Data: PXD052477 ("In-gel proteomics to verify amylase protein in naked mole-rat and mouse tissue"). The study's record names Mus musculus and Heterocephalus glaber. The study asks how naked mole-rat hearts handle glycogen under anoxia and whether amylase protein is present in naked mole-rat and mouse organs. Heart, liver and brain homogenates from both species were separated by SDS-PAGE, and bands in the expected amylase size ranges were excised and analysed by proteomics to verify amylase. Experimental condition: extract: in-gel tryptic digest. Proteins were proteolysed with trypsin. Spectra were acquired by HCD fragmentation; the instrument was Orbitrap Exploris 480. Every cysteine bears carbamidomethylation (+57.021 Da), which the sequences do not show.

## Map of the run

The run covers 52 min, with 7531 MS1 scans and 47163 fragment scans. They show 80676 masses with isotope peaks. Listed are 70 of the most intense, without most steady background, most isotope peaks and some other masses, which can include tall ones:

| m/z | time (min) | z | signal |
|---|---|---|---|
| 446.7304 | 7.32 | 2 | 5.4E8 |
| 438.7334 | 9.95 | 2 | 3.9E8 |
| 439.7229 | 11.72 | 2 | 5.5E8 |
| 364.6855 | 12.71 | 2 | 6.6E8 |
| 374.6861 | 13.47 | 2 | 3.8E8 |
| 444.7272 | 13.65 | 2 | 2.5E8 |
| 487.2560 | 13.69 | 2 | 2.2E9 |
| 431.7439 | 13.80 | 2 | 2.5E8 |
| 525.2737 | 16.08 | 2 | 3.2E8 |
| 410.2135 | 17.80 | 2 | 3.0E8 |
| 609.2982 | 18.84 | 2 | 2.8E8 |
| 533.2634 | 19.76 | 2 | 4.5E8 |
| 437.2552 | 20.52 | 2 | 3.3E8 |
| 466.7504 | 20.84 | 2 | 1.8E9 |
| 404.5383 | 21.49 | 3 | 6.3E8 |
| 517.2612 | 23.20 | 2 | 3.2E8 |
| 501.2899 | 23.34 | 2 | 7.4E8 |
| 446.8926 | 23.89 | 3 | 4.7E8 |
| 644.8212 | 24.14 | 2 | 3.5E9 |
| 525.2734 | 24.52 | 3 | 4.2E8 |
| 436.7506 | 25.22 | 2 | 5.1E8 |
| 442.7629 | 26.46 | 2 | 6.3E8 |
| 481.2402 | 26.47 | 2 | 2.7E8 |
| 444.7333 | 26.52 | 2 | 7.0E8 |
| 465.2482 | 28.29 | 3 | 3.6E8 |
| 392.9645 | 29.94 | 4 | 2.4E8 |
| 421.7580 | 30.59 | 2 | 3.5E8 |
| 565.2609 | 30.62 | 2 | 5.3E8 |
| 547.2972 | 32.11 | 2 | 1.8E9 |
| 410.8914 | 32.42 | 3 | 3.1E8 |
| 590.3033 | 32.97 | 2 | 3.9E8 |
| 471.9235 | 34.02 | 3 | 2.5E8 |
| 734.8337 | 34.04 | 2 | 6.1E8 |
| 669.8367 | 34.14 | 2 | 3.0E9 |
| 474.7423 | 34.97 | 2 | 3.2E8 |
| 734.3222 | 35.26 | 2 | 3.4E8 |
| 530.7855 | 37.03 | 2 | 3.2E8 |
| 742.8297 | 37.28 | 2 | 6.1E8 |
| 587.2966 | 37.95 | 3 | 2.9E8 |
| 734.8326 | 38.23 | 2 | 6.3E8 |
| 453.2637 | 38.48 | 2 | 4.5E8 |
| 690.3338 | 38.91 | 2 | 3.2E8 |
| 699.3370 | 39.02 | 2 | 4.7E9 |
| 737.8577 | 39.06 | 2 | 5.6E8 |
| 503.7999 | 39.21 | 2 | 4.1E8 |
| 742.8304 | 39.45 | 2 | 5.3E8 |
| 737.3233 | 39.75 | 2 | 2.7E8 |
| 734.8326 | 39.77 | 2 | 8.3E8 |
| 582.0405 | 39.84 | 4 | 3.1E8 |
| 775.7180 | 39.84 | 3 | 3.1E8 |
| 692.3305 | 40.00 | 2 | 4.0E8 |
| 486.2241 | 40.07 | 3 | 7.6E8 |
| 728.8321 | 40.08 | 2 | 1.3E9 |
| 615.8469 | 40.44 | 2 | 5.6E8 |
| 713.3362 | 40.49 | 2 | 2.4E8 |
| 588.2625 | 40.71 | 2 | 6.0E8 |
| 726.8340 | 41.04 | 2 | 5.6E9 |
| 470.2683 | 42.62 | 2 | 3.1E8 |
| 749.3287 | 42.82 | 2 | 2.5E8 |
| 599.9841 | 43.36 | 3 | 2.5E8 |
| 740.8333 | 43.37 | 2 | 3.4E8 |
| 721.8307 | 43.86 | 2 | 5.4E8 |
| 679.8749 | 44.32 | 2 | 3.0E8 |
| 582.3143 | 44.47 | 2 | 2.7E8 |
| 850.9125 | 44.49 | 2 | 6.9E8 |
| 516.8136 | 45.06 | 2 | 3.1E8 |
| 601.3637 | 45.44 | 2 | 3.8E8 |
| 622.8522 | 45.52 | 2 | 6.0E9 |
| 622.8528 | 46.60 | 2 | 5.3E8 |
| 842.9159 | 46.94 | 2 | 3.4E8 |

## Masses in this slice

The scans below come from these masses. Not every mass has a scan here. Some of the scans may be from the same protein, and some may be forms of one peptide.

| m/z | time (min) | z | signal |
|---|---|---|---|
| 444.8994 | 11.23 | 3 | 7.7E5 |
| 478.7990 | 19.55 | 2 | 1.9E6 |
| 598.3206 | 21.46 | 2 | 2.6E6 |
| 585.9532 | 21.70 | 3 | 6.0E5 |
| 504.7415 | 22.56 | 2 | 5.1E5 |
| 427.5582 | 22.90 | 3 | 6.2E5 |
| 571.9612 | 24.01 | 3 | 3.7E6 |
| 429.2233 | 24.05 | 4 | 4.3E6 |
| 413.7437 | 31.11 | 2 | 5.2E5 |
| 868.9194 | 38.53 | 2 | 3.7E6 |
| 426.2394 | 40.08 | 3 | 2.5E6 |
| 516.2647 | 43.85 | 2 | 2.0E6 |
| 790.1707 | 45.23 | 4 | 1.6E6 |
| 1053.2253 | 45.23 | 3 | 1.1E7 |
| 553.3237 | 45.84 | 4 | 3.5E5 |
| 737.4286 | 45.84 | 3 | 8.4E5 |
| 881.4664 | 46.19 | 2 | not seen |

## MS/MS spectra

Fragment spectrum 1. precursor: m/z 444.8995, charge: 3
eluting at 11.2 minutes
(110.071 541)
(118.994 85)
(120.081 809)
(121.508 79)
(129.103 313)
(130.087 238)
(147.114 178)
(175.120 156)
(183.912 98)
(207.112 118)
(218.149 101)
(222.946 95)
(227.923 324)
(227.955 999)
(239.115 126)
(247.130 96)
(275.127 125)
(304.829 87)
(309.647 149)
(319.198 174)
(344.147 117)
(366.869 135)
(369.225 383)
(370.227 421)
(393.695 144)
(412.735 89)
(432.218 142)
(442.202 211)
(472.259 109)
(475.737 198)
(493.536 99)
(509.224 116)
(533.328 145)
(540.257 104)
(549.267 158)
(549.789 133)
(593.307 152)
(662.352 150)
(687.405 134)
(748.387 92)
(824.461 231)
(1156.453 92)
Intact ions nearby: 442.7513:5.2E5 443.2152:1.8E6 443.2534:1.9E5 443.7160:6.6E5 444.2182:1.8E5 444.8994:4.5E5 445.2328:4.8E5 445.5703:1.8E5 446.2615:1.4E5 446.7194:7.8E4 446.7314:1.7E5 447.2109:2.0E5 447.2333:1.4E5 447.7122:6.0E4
Assignments: imm(H) 110.071, imm(F) 120.081, y1-18 129.103, y1-17 130.087, y1 147.114, a2 207.112, y2 218.149, internal-HH-28 247.130, internal-HH 275.127, y3 319.198, y8(2+) 412.735, b8-18(2+) 442.202, y9-18(2+) 472.259, b4 509.224, y5 533.328, b10-18(2+) 549.267, y10(2+) 549.789, y11(2+) 593.307, y7 687.405, y8 824.461
Candidates: {"FSHHHGPTITAK": "firm, 99%"}
Protein: Protein AMBP (AMBP, G5B1Y4, Heterocephalus glaber)

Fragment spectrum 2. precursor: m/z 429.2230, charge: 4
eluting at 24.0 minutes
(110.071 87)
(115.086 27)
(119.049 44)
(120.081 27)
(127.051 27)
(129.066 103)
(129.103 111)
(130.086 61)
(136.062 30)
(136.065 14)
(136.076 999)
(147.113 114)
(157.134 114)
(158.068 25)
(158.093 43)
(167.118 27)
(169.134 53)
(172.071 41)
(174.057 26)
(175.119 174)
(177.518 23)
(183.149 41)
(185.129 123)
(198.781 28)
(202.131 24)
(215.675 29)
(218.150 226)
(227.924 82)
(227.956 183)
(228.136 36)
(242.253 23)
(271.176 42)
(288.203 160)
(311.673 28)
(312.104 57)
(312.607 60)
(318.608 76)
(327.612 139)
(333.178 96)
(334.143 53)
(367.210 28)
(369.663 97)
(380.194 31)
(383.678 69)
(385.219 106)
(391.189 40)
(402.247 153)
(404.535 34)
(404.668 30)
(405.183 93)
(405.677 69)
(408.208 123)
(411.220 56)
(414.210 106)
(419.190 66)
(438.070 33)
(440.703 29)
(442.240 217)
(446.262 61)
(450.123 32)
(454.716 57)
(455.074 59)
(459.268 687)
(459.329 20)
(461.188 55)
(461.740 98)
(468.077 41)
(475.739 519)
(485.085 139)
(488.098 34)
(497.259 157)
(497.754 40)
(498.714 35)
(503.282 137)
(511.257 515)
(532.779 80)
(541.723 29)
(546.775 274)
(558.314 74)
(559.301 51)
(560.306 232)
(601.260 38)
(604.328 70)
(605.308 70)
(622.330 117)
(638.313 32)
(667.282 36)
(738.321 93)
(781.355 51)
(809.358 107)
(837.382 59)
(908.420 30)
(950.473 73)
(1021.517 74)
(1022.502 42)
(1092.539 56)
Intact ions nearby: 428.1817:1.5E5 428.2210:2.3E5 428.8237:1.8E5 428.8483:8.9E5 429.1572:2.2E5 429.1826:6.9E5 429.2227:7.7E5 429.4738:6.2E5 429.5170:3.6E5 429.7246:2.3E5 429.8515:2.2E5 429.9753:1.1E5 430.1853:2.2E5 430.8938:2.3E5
Assignments: imm(H) 110.071, imm(Y) 136.076, a2 157.134, y1-17 158.093, b2-18 167.118, internal-GN 172.071, y1 175.119, b2 185.129, internal-NL 228.136, y2-17 271.176, y2 288.203, y5(2+) 311.673, y3-17 385.219, y3 402.247, b7(2+) 411.220, y4-17 442.240, y4 459.268, b8(2+) 475.739, b9(2+) 511.257, b10(2+) 546.775, y5-17 605.308, y5 622.330, y11-18(2+) 638.313, b8 950.473, b9 1021.517, b10 1092.539
Candidates: {"ALVHERDEAAYGNLR": "firm, 99%"}
Protein: Proteasome activator complex subunit 2 (GW7_11966, G5B294, Heterocephalus glaber)

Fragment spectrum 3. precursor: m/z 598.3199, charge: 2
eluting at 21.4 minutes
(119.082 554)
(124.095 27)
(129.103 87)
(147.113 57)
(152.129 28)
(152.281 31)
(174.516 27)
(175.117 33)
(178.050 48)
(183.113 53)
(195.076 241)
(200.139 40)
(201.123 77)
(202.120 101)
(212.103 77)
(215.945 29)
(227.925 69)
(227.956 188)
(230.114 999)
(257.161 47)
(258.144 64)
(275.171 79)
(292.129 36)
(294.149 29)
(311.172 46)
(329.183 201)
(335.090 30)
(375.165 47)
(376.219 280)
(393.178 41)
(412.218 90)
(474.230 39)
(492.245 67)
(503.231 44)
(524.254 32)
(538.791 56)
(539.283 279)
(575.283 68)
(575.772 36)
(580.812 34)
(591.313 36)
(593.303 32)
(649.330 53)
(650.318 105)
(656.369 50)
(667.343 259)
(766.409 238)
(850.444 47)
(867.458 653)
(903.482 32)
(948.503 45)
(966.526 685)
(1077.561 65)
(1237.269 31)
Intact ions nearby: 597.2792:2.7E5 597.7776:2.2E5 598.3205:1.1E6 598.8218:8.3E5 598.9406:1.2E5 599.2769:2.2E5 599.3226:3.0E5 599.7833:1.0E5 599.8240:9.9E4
Assignments: y1-18 129.103, y1 147.113, internal-VT-18 183.113, internal-VT 201.123, a2 202.120, b2-18 212.103, b2 230.114, y2-18 257.161, y2-17 258.144, y2 275.171, internal-QY 292.129, b3-18 311.172, b3 329.183, internal-QYT-18 375.165, y3 376.219, internal-QYT 393.178, b4-18 412.218, internal-TVQY 492.245, y9-18(2+) 538.791, y4 539.283, y5-18 649.330, y5-17 650.318, y5 667.343, y6 766.409, y7 867.458, y8 966.526, y9-17 1077.561
Candidates: {"TQVTVQYTQK": "firm, 99%"}
Protein: S-adenosylmethionine synthase (Mat1a, G5C4H9, Heterocephalus glaber)

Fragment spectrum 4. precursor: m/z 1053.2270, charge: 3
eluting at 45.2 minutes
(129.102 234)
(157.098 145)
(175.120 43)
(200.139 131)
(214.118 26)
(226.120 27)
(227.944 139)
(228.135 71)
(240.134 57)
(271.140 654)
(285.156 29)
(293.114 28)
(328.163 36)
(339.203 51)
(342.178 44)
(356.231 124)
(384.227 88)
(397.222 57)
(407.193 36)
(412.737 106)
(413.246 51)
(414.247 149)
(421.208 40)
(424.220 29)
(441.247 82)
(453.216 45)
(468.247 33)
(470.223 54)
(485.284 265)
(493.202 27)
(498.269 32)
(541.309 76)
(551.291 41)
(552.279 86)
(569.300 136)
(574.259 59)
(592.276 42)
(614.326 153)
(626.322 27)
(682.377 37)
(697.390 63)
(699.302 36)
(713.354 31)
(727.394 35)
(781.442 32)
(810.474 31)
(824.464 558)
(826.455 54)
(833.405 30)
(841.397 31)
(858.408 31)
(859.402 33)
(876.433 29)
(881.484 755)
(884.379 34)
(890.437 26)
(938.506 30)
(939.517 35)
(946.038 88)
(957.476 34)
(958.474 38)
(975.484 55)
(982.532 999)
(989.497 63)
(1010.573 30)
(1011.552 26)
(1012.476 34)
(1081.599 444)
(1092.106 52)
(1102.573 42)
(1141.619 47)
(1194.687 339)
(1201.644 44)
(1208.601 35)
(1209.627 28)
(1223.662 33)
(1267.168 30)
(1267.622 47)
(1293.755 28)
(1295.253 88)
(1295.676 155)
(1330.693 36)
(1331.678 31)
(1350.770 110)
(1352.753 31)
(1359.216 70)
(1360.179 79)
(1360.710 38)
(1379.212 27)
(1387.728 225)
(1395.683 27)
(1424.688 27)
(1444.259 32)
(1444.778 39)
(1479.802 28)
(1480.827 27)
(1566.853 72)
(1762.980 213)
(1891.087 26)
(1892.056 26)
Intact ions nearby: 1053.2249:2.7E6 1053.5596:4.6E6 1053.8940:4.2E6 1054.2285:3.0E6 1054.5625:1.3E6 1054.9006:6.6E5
Assignments: a2 129.102, b2 157.098, y1 175.120, internal-NI-28 200.139, internal-VN 214.118, internal-NI 228.135, internal-APA 240.134, b3 271.140, internal-NIG 285.156, internal-YE 293.114, internal-NIGG 342.178, a4 356.231, b4 384.227, y4-17 397.222, internal-GSYV 407.193, y8(2+) 412.737, y4 414.247, internal-YEK 421.208, b5-17 424.220, b5 441.247, internal-PVSEG 470.223, y5 485.284, b6 498.269, y11(2+) 541.309, b7-18 551.291, b7-17 552.279, b7 569.300, y6 614.326, b8 626.322, b9 713.354, y8 824.464, b10-18 858.408, b10-17 859.402, b10 876.433, y9 881.484, y19(2+) 946.038, b11-18 957.476, b11-17 958.474, b11 975.484, y10 982.532, y20(2+) 1010.573, y11 1081.599, y21(2+) 1092.106, y22(2+) 1141.619, y12 1194.687, y13 1293.755, y26(2+) 1330.693, y14 1350.770, y27(2+) 1359.216, y28-17(2+) 1379.212, y28(2+) 1387.728, b14 1395.683, y29(2+) 1444.259, y15 1479.802, y16 1566.853, y18 1762.980, y19 1891.087
Candidates: {"GVNIGGAGSYVYEKPVSEGVLVTGPIEAPAAR": "firm, 99%"}
Protein: Cysteine-rich protein 2 (Crip2, A0AAX6NTX4, Heterocephalus glaber)

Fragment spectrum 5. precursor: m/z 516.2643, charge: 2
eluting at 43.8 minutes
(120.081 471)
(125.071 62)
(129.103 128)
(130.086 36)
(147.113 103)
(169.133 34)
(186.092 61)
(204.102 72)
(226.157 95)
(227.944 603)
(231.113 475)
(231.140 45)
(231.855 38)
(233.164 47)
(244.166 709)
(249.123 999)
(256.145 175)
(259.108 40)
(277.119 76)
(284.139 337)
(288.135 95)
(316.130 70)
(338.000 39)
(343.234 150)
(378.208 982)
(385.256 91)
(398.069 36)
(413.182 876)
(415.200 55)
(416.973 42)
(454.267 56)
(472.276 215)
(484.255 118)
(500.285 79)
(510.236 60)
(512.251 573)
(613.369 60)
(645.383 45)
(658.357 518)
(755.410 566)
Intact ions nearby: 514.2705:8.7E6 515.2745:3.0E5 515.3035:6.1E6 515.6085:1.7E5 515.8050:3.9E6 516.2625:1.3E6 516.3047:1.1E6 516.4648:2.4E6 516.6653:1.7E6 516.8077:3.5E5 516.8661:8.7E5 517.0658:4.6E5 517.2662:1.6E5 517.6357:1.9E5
Assignments: imm(F) 120.081, y1-18 129.103, y1-17 130.086, y1 147.113, y2-18 226.157, y2 244.166, a2 249.123, internal-PW-28 256.145, b2-18 259.108, b2 277.119, internal-PW 284.139, internal-WE-28 288.135, internal-WE 316.130, y3 343.234, y6(2+) 378.208, internal-PWE 413.182, internal-WEV 415.200, y4-18 454.267, y4 472.276, internal-PWEV 512.251, y5 658.357, y6 755.410
Candidates: {"EFPWEVPK": "firm, 99%"}
Protein: S-adenosylmethionine synthase (Mat1a, G5C4H9, Heterocephalus glaber)

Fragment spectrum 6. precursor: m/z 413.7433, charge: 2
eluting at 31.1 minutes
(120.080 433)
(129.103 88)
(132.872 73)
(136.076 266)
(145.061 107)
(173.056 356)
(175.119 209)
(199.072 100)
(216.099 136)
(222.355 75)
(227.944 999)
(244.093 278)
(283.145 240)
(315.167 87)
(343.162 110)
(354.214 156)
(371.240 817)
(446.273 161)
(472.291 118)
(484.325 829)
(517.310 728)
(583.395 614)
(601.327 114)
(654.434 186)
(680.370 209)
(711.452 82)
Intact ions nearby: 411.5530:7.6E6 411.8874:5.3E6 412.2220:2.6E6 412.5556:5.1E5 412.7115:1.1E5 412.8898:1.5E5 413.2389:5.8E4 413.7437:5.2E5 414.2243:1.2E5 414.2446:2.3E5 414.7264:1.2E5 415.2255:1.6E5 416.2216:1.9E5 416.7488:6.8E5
Assignments: a2 145.061, b2 173.056, y1 175.119, a3 216.099, b3 244.093, a4 315.167, b4 343.162, y3-17 354.214, y3 371.240, y4 484.325, y5 583.395, y6 654.434, y7 711.452
Candidates: {"N[Deamidated]GAVIPVR": "firm, 99%"}
Protein: S-adenosylmethionine synthase (Mat1a, G5C4H9, Heterocephalus glaber)

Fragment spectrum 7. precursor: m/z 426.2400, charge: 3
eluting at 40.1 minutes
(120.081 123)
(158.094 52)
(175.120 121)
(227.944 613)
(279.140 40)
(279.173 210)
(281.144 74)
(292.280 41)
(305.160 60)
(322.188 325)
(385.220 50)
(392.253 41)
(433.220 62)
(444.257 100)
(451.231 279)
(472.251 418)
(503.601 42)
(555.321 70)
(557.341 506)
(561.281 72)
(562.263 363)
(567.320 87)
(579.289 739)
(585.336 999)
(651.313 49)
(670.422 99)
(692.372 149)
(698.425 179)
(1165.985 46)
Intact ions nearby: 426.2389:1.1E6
Assignments: imm(F) 120.081, y1-17 158.094, y1 175.120, y4-18(2+) 281.144, y2-17 305.160, y2 322.188, b3 385.220, y3-18 433.220, a4 444.257, y3 451.231, b4 472.251, a5 557.341, y4-18 561.281, y4-17 562.263, b5-18 567.320, y4 579.289, b5 585.336, a6 670.422, y5 692.372, b6 698.425
Candidates: {"LRDSLLQEFR": "firm, 99%"}
Protein: Protein AMBP (AMBP, G5B1Y4, Heterocephalus glaber)

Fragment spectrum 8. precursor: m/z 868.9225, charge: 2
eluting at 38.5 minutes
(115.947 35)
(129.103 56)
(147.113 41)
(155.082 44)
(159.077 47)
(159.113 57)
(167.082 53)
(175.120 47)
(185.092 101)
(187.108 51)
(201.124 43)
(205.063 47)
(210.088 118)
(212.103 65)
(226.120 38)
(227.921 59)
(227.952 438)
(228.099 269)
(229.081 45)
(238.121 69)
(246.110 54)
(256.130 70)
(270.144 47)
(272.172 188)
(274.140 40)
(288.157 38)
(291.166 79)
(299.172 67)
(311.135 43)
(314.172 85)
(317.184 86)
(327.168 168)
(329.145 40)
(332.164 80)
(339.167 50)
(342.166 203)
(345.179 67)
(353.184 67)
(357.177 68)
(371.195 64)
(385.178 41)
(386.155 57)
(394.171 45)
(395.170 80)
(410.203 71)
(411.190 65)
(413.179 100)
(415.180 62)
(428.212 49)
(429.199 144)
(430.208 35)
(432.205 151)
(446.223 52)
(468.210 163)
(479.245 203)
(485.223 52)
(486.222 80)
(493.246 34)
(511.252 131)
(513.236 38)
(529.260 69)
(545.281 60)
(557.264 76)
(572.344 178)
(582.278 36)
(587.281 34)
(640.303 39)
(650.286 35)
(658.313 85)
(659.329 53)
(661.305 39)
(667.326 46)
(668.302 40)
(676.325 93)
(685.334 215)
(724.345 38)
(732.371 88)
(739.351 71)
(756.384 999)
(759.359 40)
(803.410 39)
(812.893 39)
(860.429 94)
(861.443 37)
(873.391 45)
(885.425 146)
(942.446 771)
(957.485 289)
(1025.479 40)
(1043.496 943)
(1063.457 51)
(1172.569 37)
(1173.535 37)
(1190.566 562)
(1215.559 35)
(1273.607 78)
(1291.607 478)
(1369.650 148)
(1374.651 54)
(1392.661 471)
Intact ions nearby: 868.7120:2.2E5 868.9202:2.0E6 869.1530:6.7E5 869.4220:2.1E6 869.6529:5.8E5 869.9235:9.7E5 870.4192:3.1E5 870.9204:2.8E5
Assignments: b2 159.077, internal-SV-28 159.113, y1 175.120, internal-SV 187.108, internal-VT 201.124, internal-PN 212.103, b3-18 228.099, b3 246.110, internal-SSV-18 256.130, internal-SVT-18 270.144, y2 272.172, internal-SSV 274.140, internal-SVT 288.157, a4 317.184, b4-18 327.168, b4 345.179, y3-17 415.180, b5-18 428.212, y3 432.205, b5 446.223, y9-18(2+) 513.236, b6-18 529.260, y4 545.281, y10-17(2+) 587.281, y5 659.329, b7-18 676.325, y6-17 739.351, y6 756.384, y7 885.425, y8 942.446, y9-18 1025.479, y9 1043.496, y10-18 1172.569, y10-17 1173.535, y10 1190.566, y11-18 1273.607, y11 1291.607, y12-18 1374.651, y12 1392.661
Candidates: {"ASSVTTFTGEPNLCPR": "firm, 99%"}
Protein: Cysteine-rich protein 2 (Crip2, A0AAX6NTX4, Heterocephalus glaber)

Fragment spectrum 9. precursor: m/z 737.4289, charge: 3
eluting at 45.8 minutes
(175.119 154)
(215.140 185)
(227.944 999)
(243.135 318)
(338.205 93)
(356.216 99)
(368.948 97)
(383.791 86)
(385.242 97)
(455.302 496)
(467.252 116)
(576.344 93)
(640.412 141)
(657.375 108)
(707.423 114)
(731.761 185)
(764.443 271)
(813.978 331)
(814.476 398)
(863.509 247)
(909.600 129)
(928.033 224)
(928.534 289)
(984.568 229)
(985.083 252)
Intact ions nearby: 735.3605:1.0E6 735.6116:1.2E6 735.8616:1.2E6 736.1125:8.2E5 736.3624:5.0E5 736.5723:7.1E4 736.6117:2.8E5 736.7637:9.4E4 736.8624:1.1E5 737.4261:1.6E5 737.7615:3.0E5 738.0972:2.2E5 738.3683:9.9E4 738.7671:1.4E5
Assignments: y1 175.119, a2 215.140, b2 243.135, b3-18 338.205, b3 356.216, y8(2+) 455.302, b4-18 467.252, y6 640.412, y12(2+) 707.423, p-17(3+) 731.761, y13(2+) 764.443, y14(2+) 813.978, y14(2+) 13C 814.476, y15(2+) 863.509, y8 909.600, y16(2+) 928.033, y16(2+) 13C 928.534, y17(2+) 984.568
Candidates: {"ELLEVVNKNFDLRPGVIVR": "firm, 99%"}
Protein: S-adenosylmethionine synthase (Mat1a, G5C4H9, Heterocephalus glaber)

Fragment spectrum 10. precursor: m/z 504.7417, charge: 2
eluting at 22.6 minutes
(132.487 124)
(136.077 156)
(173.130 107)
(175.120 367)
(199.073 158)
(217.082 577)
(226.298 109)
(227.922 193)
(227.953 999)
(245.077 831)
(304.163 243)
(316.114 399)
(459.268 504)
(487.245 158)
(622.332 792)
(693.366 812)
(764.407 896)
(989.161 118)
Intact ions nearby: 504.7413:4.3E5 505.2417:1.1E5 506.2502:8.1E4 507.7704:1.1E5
Compared with scan 2, this peptide measures about 705.39 Da lighter. Recurring here: that scan's y1, y4 and y5. Moved by the same mass: that scan's b8 to 245.077 (b2 here), b9 to 316.114 (b3 here).
Assignments: imm(Y) 136.077, y1 175.120, a2 217.082, b2 245.077, b3 316.114, y4 459.268, y5 622.332, y6 693.366, y7 764.407
Candidates: {"DEAAYGNLR": "firm, 99%"}
Protein: Proteasome activator complex subunit 2 (GW7_11966, G5B294, Heterocephalus glaber)

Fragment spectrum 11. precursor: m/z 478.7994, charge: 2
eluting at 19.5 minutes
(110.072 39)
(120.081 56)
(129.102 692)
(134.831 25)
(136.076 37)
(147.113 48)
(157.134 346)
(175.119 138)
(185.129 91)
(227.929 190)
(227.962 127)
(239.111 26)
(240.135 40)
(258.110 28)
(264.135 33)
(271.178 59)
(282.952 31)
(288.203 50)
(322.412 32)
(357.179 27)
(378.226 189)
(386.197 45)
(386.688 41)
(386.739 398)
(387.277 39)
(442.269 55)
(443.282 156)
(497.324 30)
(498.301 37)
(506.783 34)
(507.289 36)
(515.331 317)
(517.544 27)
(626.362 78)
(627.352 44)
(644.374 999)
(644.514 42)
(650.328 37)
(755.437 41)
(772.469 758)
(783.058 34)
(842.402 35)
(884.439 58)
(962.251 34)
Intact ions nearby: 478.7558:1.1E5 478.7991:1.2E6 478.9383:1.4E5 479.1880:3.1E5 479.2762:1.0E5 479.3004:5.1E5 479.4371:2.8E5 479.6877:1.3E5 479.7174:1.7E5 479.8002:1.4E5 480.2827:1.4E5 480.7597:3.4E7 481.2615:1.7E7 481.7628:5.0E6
Assignments: a2 157.134, y1 175.119, b2 185.129, internal-EQ 258.110, y2-17 271.178, y2 288.203, internal-EQV 357.179, y6-17(2+) 378.226, y6(2+) 386.739, y3 387.277, b4 442.269, y7(2+) 443.282, y4-18 497.324, y4-17 498.301, y4 515.331, y5-18 626.362, y5-17 627.352, y5 644.374, y6-17 755.437, y6 772.469
Candidates: {"ALKEQVIR": "firm, 99%"}
Protein: S-adenosylmethionine synthase (Mat1a, G5C4H9, Heterocephalus glaber)

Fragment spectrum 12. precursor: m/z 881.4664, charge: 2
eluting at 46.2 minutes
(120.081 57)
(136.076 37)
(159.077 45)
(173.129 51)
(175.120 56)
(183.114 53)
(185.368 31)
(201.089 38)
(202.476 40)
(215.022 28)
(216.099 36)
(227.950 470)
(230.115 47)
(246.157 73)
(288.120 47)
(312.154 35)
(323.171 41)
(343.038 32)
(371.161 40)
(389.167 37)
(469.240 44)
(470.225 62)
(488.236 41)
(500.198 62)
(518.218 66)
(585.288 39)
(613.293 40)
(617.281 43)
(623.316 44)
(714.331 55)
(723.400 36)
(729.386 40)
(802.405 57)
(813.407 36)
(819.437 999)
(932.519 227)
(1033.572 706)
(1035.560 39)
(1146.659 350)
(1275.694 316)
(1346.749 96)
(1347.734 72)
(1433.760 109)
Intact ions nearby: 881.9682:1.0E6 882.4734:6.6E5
Assignments: none made
Candidates: no peptide assigned
Part of the spectrum fits: VTQSAEITIPVTFEAR (2+, m/z 881.47): y1 175.120, y2 246.157, y5 623.316, y7 819.437, y8 932.519, y9 1033.572, y10 1146.659, y11 1275.694, y13 1433.760

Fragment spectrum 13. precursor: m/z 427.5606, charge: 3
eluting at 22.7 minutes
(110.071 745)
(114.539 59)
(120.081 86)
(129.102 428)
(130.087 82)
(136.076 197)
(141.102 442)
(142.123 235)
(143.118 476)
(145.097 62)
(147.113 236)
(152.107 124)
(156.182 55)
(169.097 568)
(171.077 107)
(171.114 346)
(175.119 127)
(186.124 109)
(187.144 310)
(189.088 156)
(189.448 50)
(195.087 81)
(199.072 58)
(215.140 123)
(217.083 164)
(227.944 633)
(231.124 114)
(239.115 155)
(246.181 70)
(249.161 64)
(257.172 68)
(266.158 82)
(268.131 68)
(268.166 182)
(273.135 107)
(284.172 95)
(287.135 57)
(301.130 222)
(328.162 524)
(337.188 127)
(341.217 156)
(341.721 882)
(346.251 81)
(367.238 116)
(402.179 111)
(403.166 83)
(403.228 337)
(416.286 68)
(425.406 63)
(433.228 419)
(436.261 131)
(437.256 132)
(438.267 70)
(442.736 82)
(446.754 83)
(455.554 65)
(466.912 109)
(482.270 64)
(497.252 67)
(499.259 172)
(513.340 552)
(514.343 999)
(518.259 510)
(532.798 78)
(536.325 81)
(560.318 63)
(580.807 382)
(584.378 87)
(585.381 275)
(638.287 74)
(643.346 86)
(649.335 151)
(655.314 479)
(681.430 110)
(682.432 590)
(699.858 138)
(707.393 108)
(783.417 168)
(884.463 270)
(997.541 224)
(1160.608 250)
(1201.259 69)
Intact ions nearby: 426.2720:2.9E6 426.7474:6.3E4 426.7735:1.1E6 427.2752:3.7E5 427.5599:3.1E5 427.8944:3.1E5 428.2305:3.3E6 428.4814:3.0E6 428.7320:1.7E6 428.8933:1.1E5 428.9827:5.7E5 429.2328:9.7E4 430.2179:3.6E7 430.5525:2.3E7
Assignments: imm(H) 110.071, imm(F) 120.081, y1-18 129.102, y1-17 130.087, imm(Y) 136.076, y1 147.113, a2 189.088, b2-18 199.072, b2 217.083, y2 284.172, y7(2+) 446.754, y8(2+) 482.270, b9(2+) 499.259, y9(2+) 532.798, y4 560.318, y5 707.393
Candidates: {"TDTAGKFLYHK": "good, 90%"}
Protein: Protein AMBP (AMBP, G5B1Y4, Heterocephalus glaber)
Apparently also in the isolation window: VAPAPAVVK (2+, m/z 426.27): b2 171.114, y2 246.181, b3 268.166, y4 416.286, y5 513.340, y6 584.378, y7 681.430

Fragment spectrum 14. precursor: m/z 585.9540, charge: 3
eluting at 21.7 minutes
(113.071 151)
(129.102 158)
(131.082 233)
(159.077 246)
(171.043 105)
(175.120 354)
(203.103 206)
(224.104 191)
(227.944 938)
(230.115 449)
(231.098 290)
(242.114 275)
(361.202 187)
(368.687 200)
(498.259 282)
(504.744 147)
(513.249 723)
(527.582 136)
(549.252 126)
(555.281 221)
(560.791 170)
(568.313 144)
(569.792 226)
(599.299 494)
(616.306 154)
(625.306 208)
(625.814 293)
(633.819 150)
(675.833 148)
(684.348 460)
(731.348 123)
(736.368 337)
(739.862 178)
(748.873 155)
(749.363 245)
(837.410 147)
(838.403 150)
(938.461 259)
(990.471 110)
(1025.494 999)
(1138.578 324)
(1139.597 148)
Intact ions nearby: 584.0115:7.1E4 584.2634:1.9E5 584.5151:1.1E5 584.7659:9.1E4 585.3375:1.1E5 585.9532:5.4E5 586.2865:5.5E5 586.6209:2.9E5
Assignments: a2 131.082, b2 159.077, y1 175.120, internal-TT 203.103, internal-TQ 230.115, internal-TE 231.098, b3-18 242.114, y2 361.202, y5(2+) 368.687, y3 498.259, y8-17(2+) 504.744, y8(2+) 513.249, y9-18(2+) 560.791, y9(2+) 569.792, y4 599.299, y10-17(2+) 625.306, y10(2+) 633.819, y11-17(2+) 675.833, y11(2+) 684.348, b7 731.348, y5 736.368, y12-18(2+) 739.862, y12(2+) 748.873, y6 837.410, y7 938.461, y8 1025.494, y9 1138.578
Candidates: {"GTTETQISTTHTHWR": "firm, 99%"}
Protein: Protein AMBP (AMBP, G5B1Y4, Heterocephalus glaber)

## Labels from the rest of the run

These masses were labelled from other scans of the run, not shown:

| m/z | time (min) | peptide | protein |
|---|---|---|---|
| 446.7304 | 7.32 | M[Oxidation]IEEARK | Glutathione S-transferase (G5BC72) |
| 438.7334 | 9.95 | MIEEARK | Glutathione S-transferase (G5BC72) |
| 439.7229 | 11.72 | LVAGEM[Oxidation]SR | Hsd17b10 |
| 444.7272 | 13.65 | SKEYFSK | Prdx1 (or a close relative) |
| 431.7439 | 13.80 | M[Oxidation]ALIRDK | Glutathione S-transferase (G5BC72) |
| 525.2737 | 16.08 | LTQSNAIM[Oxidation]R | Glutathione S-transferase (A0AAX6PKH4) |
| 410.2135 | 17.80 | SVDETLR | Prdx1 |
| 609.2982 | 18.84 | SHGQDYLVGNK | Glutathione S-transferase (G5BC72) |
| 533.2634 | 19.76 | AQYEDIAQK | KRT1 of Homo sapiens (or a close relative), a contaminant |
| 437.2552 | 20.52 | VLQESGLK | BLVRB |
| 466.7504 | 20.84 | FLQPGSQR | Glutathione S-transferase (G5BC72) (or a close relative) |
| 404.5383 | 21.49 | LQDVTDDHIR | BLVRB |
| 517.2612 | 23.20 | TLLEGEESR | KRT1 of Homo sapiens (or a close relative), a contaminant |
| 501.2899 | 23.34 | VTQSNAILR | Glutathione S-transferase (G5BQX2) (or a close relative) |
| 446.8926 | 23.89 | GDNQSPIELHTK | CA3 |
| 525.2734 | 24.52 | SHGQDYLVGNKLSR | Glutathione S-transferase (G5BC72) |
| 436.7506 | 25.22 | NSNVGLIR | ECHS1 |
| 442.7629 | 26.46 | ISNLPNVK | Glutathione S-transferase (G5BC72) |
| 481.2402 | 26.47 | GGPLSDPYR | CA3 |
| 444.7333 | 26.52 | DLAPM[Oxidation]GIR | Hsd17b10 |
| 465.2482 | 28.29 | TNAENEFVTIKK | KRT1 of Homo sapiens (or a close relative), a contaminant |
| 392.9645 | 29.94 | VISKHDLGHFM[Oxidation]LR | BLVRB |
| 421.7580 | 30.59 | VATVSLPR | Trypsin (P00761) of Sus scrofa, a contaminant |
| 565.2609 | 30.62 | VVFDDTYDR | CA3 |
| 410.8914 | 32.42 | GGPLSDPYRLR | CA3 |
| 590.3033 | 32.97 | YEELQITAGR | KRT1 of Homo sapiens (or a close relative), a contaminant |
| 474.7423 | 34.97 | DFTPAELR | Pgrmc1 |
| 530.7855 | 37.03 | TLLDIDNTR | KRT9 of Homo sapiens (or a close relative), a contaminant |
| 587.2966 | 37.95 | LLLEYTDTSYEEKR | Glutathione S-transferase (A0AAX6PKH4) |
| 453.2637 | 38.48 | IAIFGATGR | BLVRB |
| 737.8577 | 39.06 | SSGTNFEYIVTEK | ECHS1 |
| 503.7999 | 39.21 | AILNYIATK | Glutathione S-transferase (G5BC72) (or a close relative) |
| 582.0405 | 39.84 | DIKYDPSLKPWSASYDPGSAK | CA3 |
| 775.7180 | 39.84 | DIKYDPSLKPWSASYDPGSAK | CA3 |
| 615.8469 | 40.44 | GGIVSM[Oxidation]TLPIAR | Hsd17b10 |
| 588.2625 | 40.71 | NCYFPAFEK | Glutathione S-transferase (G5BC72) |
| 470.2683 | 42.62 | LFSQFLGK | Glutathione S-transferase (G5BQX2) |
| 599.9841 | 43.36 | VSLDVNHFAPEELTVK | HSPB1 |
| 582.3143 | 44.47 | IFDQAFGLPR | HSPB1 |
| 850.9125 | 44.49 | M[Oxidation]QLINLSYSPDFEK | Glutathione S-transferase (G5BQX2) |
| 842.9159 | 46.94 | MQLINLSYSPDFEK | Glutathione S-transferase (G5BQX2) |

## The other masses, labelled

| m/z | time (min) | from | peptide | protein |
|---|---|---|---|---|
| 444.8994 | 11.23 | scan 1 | FSHHHGPTITAK | AMBP |
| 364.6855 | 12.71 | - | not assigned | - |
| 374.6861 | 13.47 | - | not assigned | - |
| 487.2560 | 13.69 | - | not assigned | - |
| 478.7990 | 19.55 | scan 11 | ALKEQVIR | Mat1a |
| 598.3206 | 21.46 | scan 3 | TQVTVQYTQK | Mat1a |
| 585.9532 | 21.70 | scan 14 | GTTETQISTTHTHWR | AMBP |
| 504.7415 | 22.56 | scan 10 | DEAAYGNLR | Proteasome activator complex subunit 2 (G5B294) |
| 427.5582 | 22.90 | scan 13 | TDTAGKFLYHK | AMBP |
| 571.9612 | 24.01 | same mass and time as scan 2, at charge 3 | ALVHERDEAAYGNLR | Proteasome activator complex subunit 2 (G5B294) |
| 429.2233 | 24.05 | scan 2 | ALVHERDEAAYGNLR | Proteasome activator complex subunit 2 (G5B294) |
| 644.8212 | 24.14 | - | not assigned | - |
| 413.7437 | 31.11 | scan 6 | N[Deamidated]GAVIPVR | Mat1a |
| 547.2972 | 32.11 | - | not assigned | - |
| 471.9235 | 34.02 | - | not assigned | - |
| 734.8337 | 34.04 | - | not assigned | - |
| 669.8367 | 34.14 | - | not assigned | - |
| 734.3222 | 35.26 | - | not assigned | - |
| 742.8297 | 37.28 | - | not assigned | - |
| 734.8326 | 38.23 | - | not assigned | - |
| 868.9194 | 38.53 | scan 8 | ASSVTTFTGEPNLCPR | Crip2 |
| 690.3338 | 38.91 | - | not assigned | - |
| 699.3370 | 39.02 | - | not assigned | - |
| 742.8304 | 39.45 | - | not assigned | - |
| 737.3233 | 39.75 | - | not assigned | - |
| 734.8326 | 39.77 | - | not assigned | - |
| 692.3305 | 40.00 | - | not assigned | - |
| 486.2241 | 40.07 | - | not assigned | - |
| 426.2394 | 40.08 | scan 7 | LRDSLLQEFR | AMBP |
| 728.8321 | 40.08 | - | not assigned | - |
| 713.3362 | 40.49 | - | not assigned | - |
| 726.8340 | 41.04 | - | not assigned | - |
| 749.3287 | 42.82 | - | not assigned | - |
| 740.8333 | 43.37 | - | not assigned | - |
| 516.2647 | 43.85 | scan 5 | EFPWEVPK | Mat1a |
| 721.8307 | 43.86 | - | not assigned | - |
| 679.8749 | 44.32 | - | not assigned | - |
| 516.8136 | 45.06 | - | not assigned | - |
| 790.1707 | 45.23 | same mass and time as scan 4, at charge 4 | GVNIGGAGSYVYEKPVSEGVLVTGPIEAPAAR | Crip2 |
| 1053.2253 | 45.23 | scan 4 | GVNIGGAGSYVYEKPVSEGVLVTGPIEAPAAR | Crip2 |
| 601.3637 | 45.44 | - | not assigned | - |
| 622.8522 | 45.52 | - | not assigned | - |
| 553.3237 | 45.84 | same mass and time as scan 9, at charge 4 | ELLEVVNKNFDLRPGVIVR | Mat1a |
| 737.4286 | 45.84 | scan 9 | ELLEVVNKNFDLRPGVIVR | Mat1a |
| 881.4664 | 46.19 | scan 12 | not assigned | - |
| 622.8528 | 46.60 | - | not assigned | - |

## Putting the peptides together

- Scans 1, 7, 13 and 14: 4 peptides of Protein AMBP (AMBP, G5B1Y4, Heterocephalus glaber). These scans cover residues 73-87, 101-111, 138-149 and 157-166 of its 352 residues.
- Scans 2 and 10: 2 peptides of Proteasome activator complex subunit 2 (GW7_11966, G5B294, Heterocephalus glaber). These scans cover residues 210-224 of its 260 residues.
- Scans 3, 5, 6, 9 and 11: 5 peptides of S-adenosylmethionine synthase (Mat1a, G5C4H9, Heterocephalus glaber). These scans cover residues 183-200, 222-229, 345-363 and 385-392 of its 396 residues.
- Scans 4 and 8: 2 peptides of Cysteine-rich protein 2 (Crip2, A0AAX6NTX4, Heterocephalus glaber). These scans cover residues 66-97 and 113-128 of its 208 residues.